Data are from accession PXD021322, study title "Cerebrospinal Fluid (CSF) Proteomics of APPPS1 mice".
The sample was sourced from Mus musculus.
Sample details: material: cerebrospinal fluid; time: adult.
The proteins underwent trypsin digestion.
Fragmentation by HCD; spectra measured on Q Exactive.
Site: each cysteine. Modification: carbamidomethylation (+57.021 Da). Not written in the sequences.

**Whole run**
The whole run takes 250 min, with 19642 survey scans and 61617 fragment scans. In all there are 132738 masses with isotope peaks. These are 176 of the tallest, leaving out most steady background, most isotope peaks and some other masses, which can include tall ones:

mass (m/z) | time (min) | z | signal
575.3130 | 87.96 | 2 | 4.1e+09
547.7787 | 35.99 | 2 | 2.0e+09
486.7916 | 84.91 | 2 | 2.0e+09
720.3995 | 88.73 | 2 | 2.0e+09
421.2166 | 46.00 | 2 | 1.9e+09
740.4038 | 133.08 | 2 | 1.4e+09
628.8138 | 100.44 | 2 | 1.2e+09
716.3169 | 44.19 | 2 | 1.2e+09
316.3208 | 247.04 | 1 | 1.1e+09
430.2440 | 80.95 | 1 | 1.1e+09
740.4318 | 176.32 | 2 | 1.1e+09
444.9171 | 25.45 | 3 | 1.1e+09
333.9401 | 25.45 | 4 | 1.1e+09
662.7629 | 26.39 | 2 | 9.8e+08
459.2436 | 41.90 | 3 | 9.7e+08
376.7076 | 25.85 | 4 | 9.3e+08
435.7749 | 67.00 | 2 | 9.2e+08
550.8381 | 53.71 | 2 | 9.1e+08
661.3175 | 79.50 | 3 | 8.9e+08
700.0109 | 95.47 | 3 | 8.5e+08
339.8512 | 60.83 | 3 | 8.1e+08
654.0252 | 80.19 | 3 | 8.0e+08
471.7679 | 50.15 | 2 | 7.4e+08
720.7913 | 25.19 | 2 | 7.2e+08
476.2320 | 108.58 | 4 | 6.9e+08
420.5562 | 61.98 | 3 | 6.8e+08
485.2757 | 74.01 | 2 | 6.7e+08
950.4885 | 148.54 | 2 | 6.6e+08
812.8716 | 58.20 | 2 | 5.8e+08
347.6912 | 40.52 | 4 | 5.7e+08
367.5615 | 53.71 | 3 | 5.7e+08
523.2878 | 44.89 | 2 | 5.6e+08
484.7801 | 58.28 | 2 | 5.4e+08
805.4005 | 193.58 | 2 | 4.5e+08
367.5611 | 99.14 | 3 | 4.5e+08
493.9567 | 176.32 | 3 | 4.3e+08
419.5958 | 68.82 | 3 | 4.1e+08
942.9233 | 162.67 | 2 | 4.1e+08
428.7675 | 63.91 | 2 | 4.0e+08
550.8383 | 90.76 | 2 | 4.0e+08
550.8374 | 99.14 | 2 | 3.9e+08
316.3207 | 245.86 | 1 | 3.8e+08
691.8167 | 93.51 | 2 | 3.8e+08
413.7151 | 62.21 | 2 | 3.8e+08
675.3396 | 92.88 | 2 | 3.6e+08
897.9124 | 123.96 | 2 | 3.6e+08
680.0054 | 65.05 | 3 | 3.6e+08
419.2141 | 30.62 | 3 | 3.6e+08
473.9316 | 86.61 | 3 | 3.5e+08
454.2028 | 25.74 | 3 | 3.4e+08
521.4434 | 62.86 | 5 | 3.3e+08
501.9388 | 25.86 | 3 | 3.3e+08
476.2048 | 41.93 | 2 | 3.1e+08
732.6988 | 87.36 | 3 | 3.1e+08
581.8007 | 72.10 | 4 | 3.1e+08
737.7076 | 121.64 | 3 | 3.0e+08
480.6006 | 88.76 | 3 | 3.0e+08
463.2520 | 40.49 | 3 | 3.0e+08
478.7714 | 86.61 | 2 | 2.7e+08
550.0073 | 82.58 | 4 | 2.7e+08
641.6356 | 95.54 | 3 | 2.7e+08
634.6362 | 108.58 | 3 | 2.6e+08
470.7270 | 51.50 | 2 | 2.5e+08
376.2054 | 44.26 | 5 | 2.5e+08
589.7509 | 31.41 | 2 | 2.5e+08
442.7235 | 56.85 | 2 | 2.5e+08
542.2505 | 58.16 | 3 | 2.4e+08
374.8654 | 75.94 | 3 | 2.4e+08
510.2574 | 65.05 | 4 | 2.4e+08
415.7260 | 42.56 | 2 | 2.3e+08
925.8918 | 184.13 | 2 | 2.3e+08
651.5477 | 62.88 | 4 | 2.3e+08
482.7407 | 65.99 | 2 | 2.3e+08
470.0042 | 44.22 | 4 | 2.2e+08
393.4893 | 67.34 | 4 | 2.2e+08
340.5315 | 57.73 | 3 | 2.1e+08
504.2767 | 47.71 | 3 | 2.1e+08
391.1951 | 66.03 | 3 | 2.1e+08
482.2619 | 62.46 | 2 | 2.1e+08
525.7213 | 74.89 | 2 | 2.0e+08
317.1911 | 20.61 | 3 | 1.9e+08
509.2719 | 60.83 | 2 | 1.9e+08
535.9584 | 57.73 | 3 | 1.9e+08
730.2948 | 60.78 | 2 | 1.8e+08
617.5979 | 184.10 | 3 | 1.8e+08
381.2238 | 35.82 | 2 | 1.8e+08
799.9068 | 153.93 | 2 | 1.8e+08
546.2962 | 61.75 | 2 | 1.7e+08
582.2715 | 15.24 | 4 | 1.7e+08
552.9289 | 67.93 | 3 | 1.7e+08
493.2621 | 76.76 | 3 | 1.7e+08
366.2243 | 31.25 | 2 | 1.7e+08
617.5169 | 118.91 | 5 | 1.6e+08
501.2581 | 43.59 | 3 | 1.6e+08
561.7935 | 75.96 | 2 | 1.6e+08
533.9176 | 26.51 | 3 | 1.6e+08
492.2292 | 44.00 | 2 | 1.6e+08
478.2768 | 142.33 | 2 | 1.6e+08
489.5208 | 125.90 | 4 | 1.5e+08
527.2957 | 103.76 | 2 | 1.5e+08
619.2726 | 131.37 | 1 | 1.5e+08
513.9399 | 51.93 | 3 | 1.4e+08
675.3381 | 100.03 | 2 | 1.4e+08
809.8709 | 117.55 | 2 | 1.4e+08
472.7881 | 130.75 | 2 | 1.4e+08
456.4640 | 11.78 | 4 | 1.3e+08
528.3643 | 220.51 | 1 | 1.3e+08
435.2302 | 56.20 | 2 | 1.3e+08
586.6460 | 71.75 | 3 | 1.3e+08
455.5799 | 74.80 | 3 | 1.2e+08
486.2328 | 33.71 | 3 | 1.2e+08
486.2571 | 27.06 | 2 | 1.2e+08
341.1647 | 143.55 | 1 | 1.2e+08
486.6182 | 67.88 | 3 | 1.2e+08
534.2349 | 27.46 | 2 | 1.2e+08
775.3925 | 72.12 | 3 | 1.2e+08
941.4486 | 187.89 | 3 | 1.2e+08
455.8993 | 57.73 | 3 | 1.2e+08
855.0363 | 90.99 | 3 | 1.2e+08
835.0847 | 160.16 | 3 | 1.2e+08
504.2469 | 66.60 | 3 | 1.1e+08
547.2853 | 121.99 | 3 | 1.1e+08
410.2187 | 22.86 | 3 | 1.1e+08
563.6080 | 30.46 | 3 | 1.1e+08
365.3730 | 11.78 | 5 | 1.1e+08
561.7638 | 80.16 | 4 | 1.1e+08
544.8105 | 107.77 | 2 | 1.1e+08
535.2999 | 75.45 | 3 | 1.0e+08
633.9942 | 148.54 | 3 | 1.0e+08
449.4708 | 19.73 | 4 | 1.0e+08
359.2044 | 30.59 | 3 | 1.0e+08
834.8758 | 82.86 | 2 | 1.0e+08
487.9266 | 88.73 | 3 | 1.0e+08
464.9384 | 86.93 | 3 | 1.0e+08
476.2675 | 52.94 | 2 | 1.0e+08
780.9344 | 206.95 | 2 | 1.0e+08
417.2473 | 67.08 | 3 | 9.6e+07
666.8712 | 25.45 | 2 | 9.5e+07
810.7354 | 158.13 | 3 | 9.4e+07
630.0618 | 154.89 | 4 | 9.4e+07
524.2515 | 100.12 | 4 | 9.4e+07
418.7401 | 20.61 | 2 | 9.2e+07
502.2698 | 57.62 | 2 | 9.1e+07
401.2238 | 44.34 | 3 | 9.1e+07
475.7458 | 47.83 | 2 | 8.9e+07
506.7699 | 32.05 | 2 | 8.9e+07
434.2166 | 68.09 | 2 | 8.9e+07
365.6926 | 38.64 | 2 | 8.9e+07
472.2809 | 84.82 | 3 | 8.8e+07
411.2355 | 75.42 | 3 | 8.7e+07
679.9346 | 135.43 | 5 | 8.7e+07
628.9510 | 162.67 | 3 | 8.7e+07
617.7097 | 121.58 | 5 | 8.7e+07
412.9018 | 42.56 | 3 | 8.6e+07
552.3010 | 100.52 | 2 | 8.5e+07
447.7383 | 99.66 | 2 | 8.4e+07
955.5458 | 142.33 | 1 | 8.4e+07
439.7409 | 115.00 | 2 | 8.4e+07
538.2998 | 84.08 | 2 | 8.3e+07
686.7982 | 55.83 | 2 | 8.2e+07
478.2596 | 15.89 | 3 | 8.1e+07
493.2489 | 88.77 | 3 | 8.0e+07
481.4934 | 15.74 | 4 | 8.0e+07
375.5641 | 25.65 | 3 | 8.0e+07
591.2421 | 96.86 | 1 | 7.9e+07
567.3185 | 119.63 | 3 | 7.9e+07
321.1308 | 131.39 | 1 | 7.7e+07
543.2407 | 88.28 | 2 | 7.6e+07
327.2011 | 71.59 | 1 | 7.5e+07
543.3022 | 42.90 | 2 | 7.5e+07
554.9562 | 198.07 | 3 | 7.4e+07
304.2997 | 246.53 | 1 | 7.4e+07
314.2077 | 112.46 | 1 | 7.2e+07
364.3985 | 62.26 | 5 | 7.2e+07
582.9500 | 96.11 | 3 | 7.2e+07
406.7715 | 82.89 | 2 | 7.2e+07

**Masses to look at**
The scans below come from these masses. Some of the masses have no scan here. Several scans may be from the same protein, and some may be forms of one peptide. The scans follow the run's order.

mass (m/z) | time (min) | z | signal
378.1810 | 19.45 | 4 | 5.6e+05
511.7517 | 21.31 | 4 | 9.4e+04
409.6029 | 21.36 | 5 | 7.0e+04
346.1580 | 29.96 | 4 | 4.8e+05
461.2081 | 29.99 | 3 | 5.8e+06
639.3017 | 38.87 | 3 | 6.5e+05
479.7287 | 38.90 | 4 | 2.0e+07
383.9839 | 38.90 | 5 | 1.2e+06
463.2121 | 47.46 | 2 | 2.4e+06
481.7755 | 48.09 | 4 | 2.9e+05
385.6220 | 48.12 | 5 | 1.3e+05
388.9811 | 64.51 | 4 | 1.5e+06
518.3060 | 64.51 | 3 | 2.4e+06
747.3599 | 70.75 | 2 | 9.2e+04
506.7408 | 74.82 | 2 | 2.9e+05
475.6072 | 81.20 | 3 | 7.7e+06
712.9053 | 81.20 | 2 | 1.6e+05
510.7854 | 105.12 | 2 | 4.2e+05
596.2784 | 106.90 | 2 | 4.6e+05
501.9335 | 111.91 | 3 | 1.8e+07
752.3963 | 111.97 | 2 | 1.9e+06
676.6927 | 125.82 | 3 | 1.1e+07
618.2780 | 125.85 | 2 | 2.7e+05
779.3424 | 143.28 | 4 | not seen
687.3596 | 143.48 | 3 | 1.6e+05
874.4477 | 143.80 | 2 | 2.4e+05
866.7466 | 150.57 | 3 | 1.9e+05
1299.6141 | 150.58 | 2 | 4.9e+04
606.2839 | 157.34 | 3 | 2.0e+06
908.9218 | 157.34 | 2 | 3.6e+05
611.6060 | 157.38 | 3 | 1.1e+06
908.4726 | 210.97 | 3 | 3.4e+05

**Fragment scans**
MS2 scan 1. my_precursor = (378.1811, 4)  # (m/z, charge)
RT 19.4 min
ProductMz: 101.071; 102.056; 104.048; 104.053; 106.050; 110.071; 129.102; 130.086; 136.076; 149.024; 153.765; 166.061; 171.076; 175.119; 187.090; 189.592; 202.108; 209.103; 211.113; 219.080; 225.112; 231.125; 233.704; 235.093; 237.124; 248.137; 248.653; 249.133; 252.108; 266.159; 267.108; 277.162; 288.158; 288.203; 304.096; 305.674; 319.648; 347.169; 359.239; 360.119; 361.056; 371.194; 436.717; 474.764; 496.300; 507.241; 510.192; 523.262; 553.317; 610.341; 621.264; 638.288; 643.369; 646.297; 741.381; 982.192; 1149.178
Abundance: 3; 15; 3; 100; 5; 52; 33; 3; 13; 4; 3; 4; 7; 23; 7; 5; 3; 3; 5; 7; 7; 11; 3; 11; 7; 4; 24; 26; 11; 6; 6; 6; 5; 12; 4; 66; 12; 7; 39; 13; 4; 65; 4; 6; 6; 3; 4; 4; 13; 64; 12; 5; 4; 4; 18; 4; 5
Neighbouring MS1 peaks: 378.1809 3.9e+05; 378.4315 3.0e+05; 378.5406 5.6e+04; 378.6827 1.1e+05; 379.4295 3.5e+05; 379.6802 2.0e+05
Best candidate: KHEAGDMMGGHAIR (99%)
Protein: Cathepsin B (Ctsb, P10605)
What each peak is:
Imm-E: 102.056
Imm-M: 104.053
Imm-H: 110.071
y1+: 175.119
b3-NH3++: 189.592
int. HA: 209.103
b4-NH3++: 225.112
y4++: 248.653
b2-NH3+: 249.133
int. GGH: 252.108
b2+: 266.159
int. HE: 267.108
y5++: 277.162
y2+: 288.203
int. GDM: 304.096
y6++: 305.674
b6++: 319.648
y3+: 359.239
y7++: 371.194
y8++: 436.717
y4+: 496.300
b5+: 523.262
y5+: 553.317
y6+: 610.341
b6-NH3+: 621.264
b6+: 638.288
y7+: 741.381

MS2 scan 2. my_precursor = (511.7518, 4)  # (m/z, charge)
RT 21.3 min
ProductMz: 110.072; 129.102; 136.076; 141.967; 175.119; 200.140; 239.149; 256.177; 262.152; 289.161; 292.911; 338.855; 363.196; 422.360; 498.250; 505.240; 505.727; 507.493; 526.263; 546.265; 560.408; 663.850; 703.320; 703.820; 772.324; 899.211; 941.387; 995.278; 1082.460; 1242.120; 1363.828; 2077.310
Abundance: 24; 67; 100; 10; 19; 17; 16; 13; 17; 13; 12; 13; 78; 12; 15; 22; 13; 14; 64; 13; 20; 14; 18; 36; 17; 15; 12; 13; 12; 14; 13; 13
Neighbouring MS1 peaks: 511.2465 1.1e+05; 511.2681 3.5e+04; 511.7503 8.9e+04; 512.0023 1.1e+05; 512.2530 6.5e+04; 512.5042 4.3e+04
Best candidate: VRPNEENHKDADLYTSR (90%)
Protein: Neurotrophic factor BDNF precursor form (Bdnf, P21237)
What each peak is:
Imm-H: 110.072
Imm-Y: 136.076
y1+: 175.119
b2-NH3+: 239.149
b2+: 256.177
y2+: 262.152
y3+: 363.196
p-NH3++++: 507.493
y4+: 526.263

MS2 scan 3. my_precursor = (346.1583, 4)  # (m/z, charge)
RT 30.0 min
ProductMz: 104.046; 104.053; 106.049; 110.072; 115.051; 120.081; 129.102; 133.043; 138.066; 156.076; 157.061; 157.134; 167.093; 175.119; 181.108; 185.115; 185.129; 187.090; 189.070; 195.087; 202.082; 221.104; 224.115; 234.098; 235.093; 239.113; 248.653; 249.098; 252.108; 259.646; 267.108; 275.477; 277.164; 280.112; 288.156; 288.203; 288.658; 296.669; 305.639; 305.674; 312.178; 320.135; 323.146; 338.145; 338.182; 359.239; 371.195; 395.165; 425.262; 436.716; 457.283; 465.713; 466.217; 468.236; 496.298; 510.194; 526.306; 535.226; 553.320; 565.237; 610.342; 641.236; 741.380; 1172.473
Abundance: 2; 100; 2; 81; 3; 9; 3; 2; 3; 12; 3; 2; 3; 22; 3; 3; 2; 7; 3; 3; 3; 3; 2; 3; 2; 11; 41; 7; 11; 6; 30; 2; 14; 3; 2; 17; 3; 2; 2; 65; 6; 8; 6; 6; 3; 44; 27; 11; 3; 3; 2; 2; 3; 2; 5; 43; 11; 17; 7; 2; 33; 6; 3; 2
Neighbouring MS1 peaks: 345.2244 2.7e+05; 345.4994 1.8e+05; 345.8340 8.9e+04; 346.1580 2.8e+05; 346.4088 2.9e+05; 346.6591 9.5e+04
Compared with scan 1, the neutral mass is about 128.09 Da lighter. Recurring here: scan 1's y4++, y5+, y5++, y6+, y6++, y7+, y7++ and y8++. Shifted by that mass: that scan's b5+ to 395.165 (b4+ here), b6+ to 510.194 (b5+ here).
Best candidate: HEAGDMMGGHAIR (99%)
Protein: Cathepsin B (Ctsb, P10605)
What each peak is:
Imm-M: 104.053
Imm-H: 110.072
int. GG: 115.051
int. AI-CO: 157.134
int. GH-CO: 167.093
y1+: 175.119
y5+++: 185.115
int. AI: 185.129
int. MG: 189.070
int. GH: 195.087
a2+: 239.113
y4++: 248.653
b2-H2O+: 249.098
int. GGH: 252.108
b2+: 267.108
y5++: 277.164
y2+: 288.203
y6++: 305.674
b3-H2O+: 320.135
int. GGHA: 323.146
b3+: 338.145
y3+: 359.239
y7++: 371.195
b4+: 395.165
y8++: 436.716
y4+: 496.298
b5+: 510.194
y5+: 553.320
y6+: 610.342
b6+: 641.236
y7+: 741.380

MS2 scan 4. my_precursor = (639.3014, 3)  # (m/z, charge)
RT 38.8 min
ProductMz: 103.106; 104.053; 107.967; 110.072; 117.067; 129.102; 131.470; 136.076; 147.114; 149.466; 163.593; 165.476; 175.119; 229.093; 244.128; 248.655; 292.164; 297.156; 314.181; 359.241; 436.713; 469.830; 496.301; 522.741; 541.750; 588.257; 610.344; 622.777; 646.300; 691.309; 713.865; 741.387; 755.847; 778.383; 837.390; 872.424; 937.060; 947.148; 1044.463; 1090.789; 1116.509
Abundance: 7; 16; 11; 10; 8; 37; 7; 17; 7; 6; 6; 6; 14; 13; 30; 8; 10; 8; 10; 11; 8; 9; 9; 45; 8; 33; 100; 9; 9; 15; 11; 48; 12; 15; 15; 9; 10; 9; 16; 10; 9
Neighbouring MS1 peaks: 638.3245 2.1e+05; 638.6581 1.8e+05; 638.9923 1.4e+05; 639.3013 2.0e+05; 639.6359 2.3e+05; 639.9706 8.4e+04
Compared with scan 1, the neutral mass is about 406.19 Da heavier. Shared peaks include that scan's y1+, y3+, y4+, y4++, y6+ and y7+. Shifted by that mass, divided by the ion's charge: that scan's b6+ to 1044.463 (b10+ here), b6++ to 522.741 (b10++ here).
Best candidate: SGVYKHEAGDMMGGHAIR (99%)
Protein: Cathepsin B (Ctsb, P10605)
What each peak is:
Imm-M: 104.053
Imm-H: 110.072
a2+: 117.067
Imm-Y: 136.076
y1+: 175.119
b3+: 244.128
y4++: 248.655
int. YK: 292.164
y6-NH3++: 297.156
y3+: 359.241
b8++: 436.713
y4+: 496.301
b10++: 522.741
b11++: 588.257
y6+: 610.344
y12++: 622.777
y13++: 691.309
y7+: 741.387
b8+: 872.424
b10+: 1044.463

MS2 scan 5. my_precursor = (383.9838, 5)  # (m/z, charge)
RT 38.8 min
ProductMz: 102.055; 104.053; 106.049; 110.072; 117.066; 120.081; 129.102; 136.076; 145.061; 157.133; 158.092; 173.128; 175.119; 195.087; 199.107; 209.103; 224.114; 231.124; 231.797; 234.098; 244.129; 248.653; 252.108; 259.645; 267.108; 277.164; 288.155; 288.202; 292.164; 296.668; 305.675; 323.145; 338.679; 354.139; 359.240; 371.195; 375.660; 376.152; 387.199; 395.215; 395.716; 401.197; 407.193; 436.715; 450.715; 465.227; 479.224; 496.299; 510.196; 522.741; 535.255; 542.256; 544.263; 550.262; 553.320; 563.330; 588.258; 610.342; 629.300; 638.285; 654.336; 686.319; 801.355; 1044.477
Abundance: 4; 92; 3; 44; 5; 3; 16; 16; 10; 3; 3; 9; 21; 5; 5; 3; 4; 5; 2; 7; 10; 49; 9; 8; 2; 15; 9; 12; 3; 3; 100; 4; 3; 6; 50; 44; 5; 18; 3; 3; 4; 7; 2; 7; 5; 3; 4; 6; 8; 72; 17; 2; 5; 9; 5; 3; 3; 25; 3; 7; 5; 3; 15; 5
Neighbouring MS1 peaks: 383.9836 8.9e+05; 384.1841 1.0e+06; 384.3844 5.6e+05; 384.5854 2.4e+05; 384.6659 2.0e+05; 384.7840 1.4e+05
The same neutral mass as scan 4, at another charge and at about the same time. Shared peaks include scan 4's b10+, b10++, b11++, y1+, y3+, y4+, y4++ and y6+.
Best candidate: SGVYKHEAGDMMGGHAIR (99%)
Protein: Cathepsin B (Ctsb, P10605)
What each peak is:
Imm-E: 102.055
Imm-M: 104.053
Imm-H: 110.072
a2+: 117.066
Imm-Y: 136.076
b2+: 145.061
y1-NH3+: 158.092
y1+: 175.119
int. GH: 195.087
int. HA: 209.103
b3+: 244.129
y4++: 248.653
int. GGH: 252.108
int. HE: 267.108
y5++: 277.164
y2+: 288.202
int. YK: 292.164
y6++: 305.675
int. GGHA: 323.145
y3+: 359.240
y7++: 371.195
b7++: 401.197
b4+: 407.193
b8++: 436.715
b9++: 465.227
y4+: 496.299
b10++: 522.741
y5+: 553.320
b11++: 588.258
y6+: 610.342
b6-H2O+: 654.336
b10+: 1044.477

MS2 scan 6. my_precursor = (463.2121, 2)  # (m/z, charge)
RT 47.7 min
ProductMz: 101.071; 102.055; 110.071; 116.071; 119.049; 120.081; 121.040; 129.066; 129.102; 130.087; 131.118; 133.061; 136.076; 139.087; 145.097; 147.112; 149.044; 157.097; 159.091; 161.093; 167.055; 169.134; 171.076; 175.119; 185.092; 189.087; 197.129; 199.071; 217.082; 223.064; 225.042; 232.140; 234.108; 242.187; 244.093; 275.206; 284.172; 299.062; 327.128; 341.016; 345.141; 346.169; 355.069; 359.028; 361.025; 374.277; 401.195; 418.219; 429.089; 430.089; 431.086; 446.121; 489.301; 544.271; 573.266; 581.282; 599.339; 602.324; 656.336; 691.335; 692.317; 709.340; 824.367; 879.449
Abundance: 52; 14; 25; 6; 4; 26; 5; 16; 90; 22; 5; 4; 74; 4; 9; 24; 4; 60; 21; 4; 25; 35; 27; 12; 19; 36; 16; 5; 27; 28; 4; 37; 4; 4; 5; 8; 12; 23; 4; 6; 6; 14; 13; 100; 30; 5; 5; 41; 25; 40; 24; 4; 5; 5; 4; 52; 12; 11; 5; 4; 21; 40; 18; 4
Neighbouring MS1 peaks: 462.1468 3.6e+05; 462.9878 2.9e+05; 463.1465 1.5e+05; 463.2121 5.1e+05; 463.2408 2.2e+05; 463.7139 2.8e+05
Best candidate: TDQYWGR (99%)
Protein: Cathepsin B (Ctsb, P10605)
What each peak is:
Imm-Q: 101.071
Imm-Y: 136.076
Imm-W: 159.091
y1+: 175.119
a2+: 189.087
b2-H2O+: 199.071
b2+: 217.082
y2+: 232.140
b3-H2O+: 327.128
b3+: 345.141
y3-NH3+: 401.195
y3+: 418.219
y4+: 581.282
y5-NH3+: 692.317
y5+: 709.340
y6+: 824.367

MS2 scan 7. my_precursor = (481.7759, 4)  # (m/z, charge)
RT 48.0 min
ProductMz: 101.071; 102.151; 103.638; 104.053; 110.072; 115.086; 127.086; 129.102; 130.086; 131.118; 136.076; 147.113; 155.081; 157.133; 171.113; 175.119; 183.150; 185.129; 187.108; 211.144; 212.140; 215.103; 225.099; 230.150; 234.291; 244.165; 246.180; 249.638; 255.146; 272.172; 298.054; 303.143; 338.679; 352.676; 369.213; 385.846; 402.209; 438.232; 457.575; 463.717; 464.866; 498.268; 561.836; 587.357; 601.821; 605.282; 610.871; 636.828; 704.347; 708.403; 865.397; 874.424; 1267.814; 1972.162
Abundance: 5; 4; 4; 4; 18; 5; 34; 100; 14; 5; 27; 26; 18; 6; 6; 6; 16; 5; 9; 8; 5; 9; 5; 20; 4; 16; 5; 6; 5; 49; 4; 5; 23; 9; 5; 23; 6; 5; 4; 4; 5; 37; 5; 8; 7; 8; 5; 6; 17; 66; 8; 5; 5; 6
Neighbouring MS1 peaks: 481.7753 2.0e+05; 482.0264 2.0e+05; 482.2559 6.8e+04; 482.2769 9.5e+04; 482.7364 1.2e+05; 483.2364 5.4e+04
Best candidate: VSHHSGVVALTKPIPEPR (90%)
Protein: Isoform C of Fibulin-1 (Fbln1, Q08879-2)
What each peak is:
Imm-H: 110.072
y1+: 175.119
b2+: 187.108
y4++: 249.638
y2-NH3+: 255.146
y2+: 272.172
b6++: 303.143
b7++: 352.676
b8++: 402.209
y4+: 498.268
b6+: 605.282
y11++: 610.871
b7+: 704.347
y6+: 708.403

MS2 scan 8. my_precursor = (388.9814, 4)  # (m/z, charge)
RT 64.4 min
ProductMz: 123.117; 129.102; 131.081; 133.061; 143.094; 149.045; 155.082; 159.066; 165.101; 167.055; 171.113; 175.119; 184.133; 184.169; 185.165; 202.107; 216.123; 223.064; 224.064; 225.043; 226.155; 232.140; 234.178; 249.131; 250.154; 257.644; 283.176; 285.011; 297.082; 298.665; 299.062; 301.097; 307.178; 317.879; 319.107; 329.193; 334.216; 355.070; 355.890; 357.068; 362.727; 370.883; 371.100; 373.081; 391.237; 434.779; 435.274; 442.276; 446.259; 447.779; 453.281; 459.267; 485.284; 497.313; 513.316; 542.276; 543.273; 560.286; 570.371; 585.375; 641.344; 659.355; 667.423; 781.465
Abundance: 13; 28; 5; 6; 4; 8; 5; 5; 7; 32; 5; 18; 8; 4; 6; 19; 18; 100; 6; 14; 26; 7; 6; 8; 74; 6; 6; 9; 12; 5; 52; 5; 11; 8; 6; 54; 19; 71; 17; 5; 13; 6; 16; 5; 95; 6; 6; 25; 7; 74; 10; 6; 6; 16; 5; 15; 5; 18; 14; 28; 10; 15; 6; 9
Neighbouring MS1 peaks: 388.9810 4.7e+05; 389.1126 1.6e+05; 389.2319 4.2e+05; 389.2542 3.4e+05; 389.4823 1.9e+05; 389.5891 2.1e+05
Best candidate: KLCGTVLGGPKLPGR (99%)
Protein: Cathepsin B (Ctsb, P10605)
What each peak is:
y3++: 165.101
y1+: 175.119
y2+: 232.140
int. GPK: 283.176
int. CGT-H2O: 301.097
int. CGT: 319.107
y3+: 329.193
y6++: 334.216
y7++: 362.727
y8++: 391.237
y4+: 442.276
y9++: 447.779
y10++: 497.313
b5-H2O+: 542.276
b5+: 560.286
y5+: 570.371
b6-H2O+: 641.344
b6+: 659.355
y6+: 667.423
y8+: 781.465

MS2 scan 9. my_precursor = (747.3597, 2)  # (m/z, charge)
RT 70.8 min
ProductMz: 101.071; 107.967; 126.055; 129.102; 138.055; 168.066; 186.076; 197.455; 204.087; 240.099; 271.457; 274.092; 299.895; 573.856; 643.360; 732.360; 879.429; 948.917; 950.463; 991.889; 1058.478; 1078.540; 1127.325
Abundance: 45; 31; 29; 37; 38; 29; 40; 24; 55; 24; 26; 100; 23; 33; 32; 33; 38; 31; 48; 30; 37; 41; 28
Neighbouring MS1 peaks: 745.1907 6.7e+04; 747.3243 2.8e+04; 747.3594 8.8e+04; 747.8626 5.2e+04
Best candidate: WTQQAFSSPGSAAR (90%)
Protein: Ectonucleoside triphosphate diphosphohydrolase 6 (Entpd6, Q3U0P5)
What each peak is:
Imm-Q: 101.071
y8+: 732.360
y9+: 879.429
y10+: 950.463
y11+: 1078.540

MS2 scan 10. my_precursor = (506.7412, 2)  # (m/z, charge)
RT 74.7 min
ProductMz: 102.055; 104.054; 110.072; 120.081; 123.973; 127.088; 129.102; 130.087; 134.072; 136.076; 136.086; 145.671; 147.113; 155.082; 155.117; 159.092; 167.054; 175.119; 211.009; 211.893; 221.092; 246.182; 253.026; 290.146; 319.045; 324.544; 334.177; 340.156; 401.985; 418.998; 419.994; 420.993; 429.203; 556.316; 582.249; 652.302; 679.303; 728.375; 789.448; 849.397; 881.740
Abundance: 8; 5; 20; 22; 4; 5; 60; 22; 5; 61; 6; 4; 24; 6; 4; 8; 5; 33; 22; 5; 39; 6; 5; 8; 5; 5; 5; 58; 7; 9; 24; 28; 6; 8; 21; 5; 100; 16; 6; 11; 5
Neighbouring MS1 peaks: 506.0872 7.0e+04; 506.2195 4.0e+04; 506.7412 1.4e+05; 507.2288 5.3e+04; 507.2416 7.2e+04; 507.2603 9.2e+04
Best candidate: YGLPYEDR (99%)
Protein: Matrix metalloproteinase-17 (Mmp17, Q9R0S3)
What each peak is:
Imm-E: 102.055
Imm-Y: 136.076
y1+: 175.119
b2+: 221.092
y2+: 290.146
b3+: 334.177
y5++: 340.156
y4+: 582.249
y5+: 679.303

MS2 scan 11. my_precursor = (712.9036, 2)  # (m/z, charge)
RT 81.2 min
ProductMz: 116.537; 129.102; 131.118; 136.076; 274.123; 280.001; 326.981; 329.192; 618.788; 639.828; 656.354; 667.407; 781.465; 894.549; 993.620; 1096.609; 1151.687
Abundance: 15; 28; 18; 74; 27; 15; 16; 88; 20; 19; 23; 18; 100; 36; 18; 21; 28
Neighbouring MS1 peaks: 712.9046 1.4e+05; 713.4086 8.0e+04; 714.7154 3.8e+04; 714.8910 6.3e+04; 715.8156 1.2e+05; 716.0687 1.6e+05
Best candidate: LCGTVLGGPKLPGR (90%)
Protein: Cathepsin B (Ctsb, P10605)
What each peak is:
b2+: 274.123
y3+: 329.192
y13++: 656.354
y8+: 781.465
y9+: 894.549
y10+: 993.620
b11+: 1096.609
y12+: 1151.687

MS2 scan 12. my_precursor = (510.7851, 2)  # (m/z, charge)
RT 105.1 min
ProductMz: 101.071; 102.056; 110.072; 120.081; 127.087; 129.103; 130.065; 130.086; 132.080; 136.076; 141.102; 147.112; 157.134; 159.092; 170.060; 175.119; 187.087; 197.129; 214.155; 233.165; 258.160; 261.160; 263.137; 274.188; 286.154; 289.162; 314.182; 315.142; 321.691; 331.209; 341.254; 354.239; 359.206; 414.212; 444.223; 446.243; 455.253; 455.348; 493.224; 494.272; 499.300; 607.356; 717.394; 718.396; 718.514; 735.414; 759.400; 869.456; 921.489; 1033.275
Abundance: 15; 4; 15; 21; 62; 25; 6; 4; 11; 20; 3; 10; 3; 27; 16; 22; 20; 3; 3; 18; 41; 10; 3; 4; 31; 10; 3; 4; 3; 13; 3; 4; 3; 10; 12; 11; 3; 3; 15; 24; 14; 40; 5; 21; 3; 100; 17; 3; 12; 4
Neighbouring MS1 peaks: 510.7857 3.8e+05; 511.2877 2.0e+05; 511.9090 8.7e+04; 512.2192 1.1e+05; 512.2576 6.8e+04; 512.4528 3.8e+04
Best candidate: VWQLYGVR (99%)
Protein: Matrix metalloproteinase-17 (Mmp17, Q9R0S3)
What each peak is:
Imm-Q: 101.071
Imm-Y: 136.076
Imm-W: 159.092
y1+: 175.119
a2+: 258.160
y2+: 274.188
b2+: 286.154
y3-NH3+: 314.182
int. WQ: 315.142
y3+: 331.209
b3+: 414.212
y4+: 494.272
y5+: 607.356
y6+: 735.414
y7+: 921.489

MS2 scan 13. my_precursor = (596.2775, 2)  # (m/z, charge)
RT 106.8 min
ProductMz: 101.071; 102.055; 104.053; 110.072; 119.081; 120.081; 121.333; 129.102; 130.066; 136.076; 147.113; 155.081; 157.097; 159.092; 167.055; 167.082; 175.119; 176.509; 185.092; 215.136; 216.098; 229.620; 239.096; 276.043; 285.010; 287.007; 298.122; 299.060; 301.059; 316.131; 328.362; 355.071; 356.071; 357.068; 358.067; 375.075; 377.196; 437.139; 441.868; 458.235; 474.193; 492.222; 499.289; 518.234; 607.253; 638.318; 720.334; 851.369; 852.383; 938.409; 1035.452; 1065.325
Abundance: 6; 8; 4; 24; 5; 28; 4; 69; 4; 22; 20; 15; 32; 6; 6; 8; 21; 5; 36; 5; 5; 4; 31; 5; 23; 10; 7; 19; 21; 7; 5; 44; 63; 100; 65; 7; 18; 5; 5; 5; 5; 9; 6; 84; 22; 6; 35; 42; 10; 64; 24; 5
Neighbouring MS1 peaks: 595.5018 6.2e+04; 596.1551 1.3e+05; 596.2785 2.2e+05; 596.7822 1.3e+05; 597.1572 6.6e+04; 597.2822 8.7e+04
Best candidate: GVPSMLDDAMR (99%)
Protein: Matrix metalloproteinase-17 (Mmp17, Q9R0S3)
What each peak is:
Imm-M: 104.053
a2+: 129.102
b2+: 157.097
y1+: 175.119
int. PSM-H2O: 298.122
int. PSM: 316.131
y3+: 377.196
y4+: 492.222
y9++: 518.234
y5+: 607.253
y6+: 720.334
y7+: 851.369
y8+: 938.409
y9+: 1035.452

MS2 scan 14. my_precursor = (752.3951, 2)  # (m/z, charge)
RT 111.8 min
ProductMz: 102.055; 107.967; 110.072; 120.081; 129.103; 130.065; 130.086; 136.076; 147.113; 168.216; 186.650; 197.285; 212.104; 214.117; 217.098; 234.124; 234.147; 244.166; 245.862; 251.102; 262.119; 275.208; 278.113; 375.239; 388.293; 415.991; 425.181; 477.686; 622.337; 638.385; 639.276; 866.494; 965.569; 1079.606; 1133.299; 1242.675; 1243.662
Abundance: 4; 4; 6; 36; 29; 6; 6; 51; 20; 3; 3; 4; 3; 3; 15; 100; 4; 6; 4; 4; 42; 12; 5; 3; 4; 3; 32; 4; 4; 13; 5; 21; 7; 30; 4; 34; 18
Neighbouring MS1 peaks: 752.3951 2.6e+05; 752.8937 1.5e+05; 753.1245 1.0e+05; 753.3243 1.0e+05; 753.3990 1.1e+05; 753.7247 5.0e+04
Best candidate: NFYNVDISYLKK (99%)
Protein: Cathepsin B (Ctsb, P10605)
What each peak is:
Imm-F: 120.081
y1-H2O+: 129.103
y1-NH3+: 130.086
Imm-Y: 136.076
y1+: 147.113
int. NV: 214.117
a2+: 234.124
int. SY: 251.102
b2+: 262.119
y2+: 275.208
int. YN: 278.113
y3+: 388.293
b3+: 425.181
y5+: 638.385
y7+: 866.494
y8+: 965.569
y9+: 1079.606
y10+: 1242.675

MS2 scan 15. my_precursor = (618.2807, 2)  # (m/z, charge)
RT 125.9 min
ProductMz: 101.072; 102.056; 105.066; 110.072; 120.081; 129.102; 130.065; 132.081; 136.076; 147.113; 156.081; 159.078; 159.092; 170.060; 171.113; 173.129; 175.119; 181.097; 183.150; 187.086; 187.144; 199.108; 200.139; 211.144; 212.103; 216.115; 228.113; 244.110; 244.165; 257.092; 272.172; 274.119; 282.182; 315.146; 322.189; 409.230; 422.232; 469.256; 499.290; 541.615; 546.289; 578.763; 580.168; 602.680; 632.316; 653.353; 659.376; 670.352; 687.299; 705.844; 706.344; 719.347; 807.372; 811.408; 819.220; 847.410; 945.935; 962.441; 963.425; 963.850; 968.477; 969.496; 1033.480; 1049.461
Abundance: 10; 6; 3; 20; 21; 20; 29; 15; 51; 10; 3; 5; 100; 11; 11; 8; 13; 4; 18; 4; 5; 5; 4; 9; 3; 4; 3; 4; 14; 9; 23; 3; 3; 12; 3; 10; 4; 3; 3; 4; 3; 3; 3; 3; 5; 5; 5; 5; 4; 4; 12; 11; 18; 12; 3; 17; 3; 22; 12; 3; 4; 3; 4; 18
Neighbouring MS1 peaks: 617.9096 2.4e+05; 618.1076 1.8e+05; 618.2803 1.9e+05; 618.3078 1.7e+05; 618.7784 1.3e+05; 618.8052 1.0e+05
Best candidate: WSDGASYFFR (99%)
Protein: Matrix metalloproteinase-17 (Mmp17, Q9R0S3)
What each peak is:
Imm-F: 120.081
Imm-Y: 136.076
Imm-W: 159.092
y1+: 175.119
b2+: 274.119
y2+: 322.189
y3+: 469.256
y4+: 632.316
y5+: 719.347
y7+: 847.410
y8+: 962.441
y9+: 1049.461

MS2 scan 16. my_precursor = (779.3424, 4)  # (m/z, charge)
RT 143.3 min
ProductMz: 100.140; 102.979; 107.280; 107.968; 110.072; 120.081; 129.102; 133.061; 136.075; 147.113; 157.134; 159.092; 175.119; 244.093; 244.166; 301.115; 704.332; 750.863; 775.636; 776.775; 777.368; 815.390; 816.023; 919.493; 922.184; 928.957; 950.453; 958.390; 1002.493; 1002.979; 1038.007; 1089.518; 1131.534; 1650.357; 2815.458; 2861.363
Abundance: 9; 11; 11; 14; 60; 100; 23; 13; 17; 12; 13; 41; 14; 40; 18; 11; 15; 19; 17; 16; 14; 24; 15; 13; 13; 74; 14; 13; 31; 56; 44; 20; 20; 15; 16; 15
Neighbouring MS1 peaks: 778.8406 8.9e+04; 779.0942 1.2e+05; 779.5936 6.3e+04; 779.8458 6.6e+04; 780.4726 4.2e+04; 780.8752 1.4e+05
Best candidate: DQGSCGSCWAFGAVEAISDRTCIHTNGR selected as M+2 (90%)
Protein: Cathepsin B (Ctsb, P10605)
What each peak is:
Imm-H: 110.072
Imm-F: 120.081
Imm-W: 159.092
y1+: 175.119
b2+: 244.093
b3+: 301.115
y13++: 750.863
y14++: 815.390
y17++: 928.957
y18++: 1002.493
y19++: 1038.007

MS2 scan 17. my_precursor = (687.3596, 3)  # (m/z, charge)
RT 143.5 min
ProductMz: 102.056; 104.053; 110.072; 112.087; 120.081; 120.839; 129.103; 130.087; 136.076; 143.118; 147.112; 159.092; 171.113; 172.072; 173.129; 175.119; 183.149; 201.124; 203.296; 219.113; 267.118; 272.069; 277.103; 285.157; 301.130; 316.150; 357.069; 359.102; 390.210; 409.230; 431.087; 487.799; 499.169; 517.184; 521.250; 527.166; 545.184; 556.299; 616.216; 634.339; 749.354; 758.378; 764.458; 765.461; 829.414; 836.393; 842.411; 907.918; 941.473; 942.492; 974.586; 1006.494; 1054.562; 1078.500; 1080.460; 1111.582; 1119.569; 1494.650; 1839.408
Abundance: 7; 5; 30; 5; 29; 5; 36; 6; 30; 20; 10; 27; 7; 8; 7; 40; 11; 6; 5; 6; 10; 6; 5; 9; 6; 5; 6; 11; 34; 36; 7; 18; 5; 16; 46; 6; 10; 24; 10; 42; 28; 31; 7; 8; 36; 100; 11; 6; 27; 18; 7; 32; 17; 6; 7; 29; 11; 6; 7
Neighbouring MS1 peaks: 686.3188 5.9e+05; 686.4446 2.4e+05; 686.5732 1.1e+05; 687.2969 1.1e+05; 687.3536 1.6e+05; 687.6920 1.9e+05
Best candidate: GNLVYHSAVLGISDLMSQR (99%)
Protein: Repulsive guidance molecule B (Rgmb, Q7TQ33)
What each peak is:
Imm-M: 104.053
Imm-H: 110.072
Imm-R-NH3: 112.087
Imm-Y: 136.076
int. AV-CO: 143.118
int. AV: 171.113
b2+: 172.072
int. IS-CO: 173.129
y1+: 175.119
int. IS: 201.124
b3+: 285.157
int. YH: 301.130
int. ISD: 316.150
y3+: 390.210
y4+: 521.250
b11++: 556.299
y5+: 634.339
y6+: 749.354
y7+: 836.393
b8+: 842.411
b9+: 941.473
y9+: 1006.494
b10+: 1054.562
b11+: 1111.582
y10+: 1119.569

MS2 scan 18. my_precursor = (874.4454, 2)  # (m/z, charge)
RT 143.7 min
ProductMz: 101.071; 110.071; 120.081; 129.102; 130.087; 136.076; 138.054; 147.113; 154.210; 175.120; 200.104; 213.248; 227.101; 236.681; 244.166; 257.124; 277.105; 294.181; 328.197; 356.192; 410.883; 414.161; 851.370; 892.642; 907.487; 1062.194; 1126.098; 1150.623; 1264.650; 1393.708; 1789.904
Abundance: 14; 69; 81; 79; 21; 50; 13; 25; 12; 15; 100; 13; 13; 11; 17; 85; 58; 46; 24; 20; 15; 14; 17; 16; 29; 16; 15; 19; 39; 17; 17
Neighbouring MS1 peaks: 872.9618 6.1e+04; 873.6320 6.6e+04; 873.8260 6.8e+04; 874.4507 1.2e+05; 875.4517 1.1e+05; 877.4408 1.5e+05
Best candidate: AQGVQDLEGTDLNLFK (90%)
Protein: Proheparin-binding EGF-like growth factor (Hbegf, Q06186)
What each peak is:
Imm-Q: 101.071
Imm-F: 120.081
y1-H2O+: 129.102
y1-NH3+: 130.087
y1+: 147.113
b2+: 200.104
b3+: 257.124
y2+: 294.181
a4+: 328.197
b4+: 356.192
y8+: 907.487
y11+: 1264.650

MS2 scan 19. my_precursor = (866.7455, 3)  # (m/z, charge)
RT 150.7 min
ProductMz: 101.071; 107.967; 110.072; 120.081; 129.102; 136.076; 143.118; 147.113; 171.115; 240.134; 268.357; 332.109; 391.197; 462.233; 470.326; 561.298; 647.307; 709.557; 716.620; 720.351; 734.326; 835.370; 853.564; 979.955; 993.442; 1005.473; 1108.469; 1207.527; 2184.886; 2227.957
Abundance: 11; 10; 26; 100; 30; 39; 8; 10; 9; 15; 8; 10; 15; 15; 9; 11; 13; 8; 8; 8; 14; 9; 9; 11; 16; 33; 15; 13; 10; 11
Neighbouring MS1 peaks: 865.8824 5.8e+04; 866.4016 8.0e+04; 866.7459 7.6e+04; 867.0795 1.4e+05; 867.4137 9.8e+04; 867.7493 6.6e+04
Best candidate: VYQAVTDDLPAAFVDGTTSGGDGDVK (90%)
Protein: Repulsive guidance molecule B (Rgmb, Q7TQ33)
What each peak is:
Imm-Q: 101.071
Imm-F: 120.081
y1-H2O+: 129.102
Imm-Y: 136.076
y1+: 147.113
int. PAA: 240.134
int. TDD: 332.109
b3+: 391.197
b4+: 462.233
b5+: 561.298
y7+: 647.307
y8+: 734.326
y9+: 835.370
y11+: 993.442
b9+: 1005.473
y12+: 1108.469
y13+: 1207.527

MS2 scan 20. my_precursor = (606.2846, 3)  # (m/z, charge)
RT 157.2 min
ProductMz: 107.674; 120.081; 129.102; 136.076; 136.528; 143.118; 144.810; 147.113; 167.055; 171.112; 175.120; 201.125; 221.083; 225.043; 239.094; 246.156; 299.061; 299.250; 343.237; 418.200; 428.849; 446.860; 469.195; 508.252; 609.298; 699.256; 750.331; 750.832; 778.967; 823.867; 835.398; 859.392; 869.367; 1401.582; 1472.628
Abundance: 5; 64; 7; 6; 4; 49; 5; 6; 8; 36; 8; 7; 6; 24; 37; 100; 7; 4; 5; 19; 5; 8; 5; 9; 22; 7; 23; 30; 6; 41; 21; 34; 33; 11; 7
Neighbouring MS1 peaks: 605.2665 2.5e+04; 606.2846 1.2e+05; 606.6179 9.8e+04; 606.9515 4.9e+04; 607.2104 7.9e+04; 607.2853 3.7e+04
Best candidate: VAFGEDIDLPETFDAR, carrying a sodium ion in place of a proton (+21.982 Da) at an undetermined site (90%)
Protein: Cathepsin B (Ctsb, P10605)
What each peak is:
Imm-F: 120.081
a2+: 143.118
b2+: 171.112
y1+: 175.120
y2+: 246.156
y7++: 418.200
y4+: 508.252
y5+: 609.298
y13++: 750.331
y13++ iso1: 750.832
y14++: 823.867
y7+: 835.398
y15++: 859.392
b8+: 869.367

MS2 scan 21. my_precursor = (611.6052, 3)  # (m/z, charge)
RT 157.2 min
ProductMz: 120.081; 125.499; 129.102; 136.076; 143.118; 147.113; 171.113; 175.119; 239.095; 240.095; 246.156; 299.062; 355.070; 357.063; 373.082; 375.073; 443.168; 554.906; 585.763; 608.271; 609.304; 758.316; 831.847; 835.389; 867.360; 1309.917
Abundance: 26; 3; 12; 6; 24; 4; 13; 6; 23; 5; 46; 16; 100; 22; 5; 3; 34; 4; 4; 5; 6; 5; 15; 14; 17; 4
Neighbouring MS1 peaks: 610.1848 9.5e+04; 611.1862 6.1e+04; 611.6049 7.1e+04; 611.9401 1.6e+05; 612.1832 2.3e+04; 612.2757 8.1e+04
Best candidate: VAFGEDIDLPETFDAR + a calcium ion in place of two protons (+37.947 Da) (site open) (40%)
Protein: Cathepsin B (Ctsb, P10605), if the peptide is right
What each peak is:
Imm-F: 120.081
a2+: 143.118
b2+: 171.113
y1+: 175.119
y2+: 246.156
y14+++: 554.906
y5+: 609.304
y13++: 758.316
y14++: 831.847
y7+: 835.389
y15++: 867.360

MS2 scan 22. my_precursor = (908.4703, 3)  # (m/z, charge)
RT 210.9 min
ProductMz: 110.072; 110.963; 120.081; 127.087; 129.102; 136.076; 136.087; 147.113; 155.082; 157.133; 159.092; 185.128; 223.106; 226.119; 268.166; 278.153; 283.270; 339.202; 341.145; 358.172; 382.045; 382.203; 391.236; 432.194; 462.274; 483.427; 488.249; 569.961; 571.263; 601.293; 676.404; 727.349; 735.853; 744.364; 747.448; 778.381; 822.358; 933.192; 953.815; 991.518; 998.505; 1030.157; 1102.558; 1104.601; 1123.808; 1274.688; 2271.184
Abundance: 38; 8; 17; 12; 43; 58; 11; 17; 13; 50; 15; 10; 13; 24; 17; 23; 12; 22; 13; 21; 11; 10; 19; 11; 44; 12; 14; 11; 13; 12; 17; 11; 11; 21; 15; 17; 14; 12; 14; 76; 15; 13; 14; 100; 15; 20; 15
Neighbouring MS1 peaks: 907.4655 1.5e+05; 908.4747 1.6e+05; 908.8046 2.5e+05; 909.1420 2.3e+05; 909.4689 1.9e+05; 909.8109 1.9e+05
Best candidate: AITAMQQFGGLETTGILDEATLALMK (90%)
Protein: Matrix metalloproteinase-17 (Mmp17, Q9R0S3)
What each peak is:
Imm-F: 120.081
y1-H2O+: 129.102
y1+: 147.113
a2+: 157.133
b2+: 185.128
b3-H2O+: 268.166
y2+: 278.153
b4-H2O+: 339.202
y3+: 391.236
y4+: 462.274
b5+: 488.249
y6+: 676.404
b7-NH3+: 727.349
b7+: 744.364
y7+: 747.448
y9+: 991.518
y10+: 1104.601
y12+: 1274.688

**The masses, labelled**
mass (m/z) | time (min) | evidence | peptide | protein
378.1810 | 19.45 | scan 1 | KHEAGDMMGGHAIR | Ctsb
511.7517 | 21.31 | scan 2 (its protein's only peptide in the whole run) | VRPNEENHKDADLYTSR | Bdnf (rests on one peptide)
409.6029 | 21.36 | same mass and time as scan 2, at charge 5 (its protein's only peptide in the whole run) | VRPNEENHKDADLYTSR | Bdnf (rests on one peptide)
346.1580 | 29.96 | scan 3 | HEAGDMMGGHAIR | Ctsb
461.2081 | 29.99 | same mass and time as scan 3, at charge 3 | HEAGDMMGGHAIR | Ctsb
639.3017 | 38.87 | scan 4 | SGVYKHEAGDMMGGHAIR | Ctsb
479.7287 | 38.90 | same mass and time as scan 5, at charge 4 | SGVYKHEAGDMMGGHAIR | Ctsb
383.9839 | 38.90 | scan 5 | SGVYKHEAGDMMGGHAIR | Ctsb
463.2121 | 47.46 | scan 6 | TDQYWGR | Ctsb
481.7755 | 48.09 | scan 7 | VSHHSGVVALTKPIPEPR | Fbln1
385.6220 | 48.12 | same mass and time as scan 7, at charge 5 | VSHHSGVVALTKPIPEPR | Fbln1
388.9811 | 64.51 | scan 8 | KLCGTVLGGPKLPGR | Ctsb
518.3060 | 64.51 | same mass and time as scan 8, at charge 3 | KLCGTVLGGPKLPGR | Ctsb
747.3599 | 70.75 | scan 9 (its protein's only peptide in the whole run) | WTQQAFSSPGSAAR | Entpd6 (rests on one peptide)
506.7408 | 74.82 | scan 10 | YGLPYEDR | Mmp17
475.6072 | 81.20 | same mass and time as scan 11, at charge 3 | LCGTVLGGPKLPGR | Ctsb
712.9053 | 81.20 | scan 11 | LCGTVLGGPKLPGR | Ctsb
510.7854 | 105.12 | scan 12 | VWQLYGVR | Mmp17
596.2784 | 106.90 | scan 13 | GVPSMLDDAMR | Mmp17
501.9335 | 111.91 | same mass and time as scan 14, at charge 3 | NFYNVDISYLKK | Ctsb
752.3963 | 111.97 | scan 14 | NFYNVDISYLKK | Ctsb
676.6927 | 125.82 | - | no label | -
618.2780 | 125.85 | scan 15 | WSDGASYFFR | Mmp17
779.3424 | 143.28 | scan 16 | DQGSCGSCWAFGAVEAISDRTCIHTNGR selected as M+2 | Ctsb
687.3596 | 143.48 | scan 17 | GNLVYHSAVLGISDLMSQR | Rgmb
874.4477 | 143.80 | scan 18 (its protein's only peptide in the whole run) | AQGVQDLEGTDLNLFK | Hbegf (rests on one peptide)
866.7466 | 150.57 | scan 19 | VYQAVTDDLPAAFVDGTTSGGDGDVK | Rgmb
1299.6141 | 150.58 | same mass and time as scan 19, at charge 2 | VYQAVTDDLPAAFVDGTTSGGDGDVK | Rgmb
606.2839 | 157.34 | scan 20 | VAFGEDIDLPETFDAR plus a sodium ion in place of a proton (+21.982 Da), site not determined | Ctsb
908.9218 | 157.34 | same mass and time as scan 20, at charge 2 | VAFGEDIDLPETFDAR with a sodium ion in place of a proton (+21.982 Da); the site is not settled | Ctsb
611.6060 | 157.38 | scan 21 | VAFGEDIDLPETFDAR plus a calcium ion in place of two protons (+37.947 Da), site not determined (only a guess) | Ctsb, if the peptide is right
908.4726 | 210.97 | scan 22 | AITAMQQFGGLETTGILDEATLALMK | Mmp17

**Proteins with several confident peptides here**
- Scans 1, 3, 4, 5, 6, 8, 11, 14, 16 and 20: 9 peptides of Cathepsin B (Ctsb, P10605). These scans cover residues 46-87, 101-128, 264-281 and 332-338 of its 339 residues. Scan 21 may belong here too.
- Scans 10, 12, 13, 15 and 22: 5 peptides of Matrix metalloproteinase-17 (Mmp17, Q9R0S3). These scans cover residues 80-105, 279-286, 289-296 and 478-498 of its 578 residues.
- Scans 17 and 19: 2 peptides of Repulsive guidance molecule B (Rgmb, Q7TQ33). These scans cover residues 104-122 and 234-259 of its 436 residues.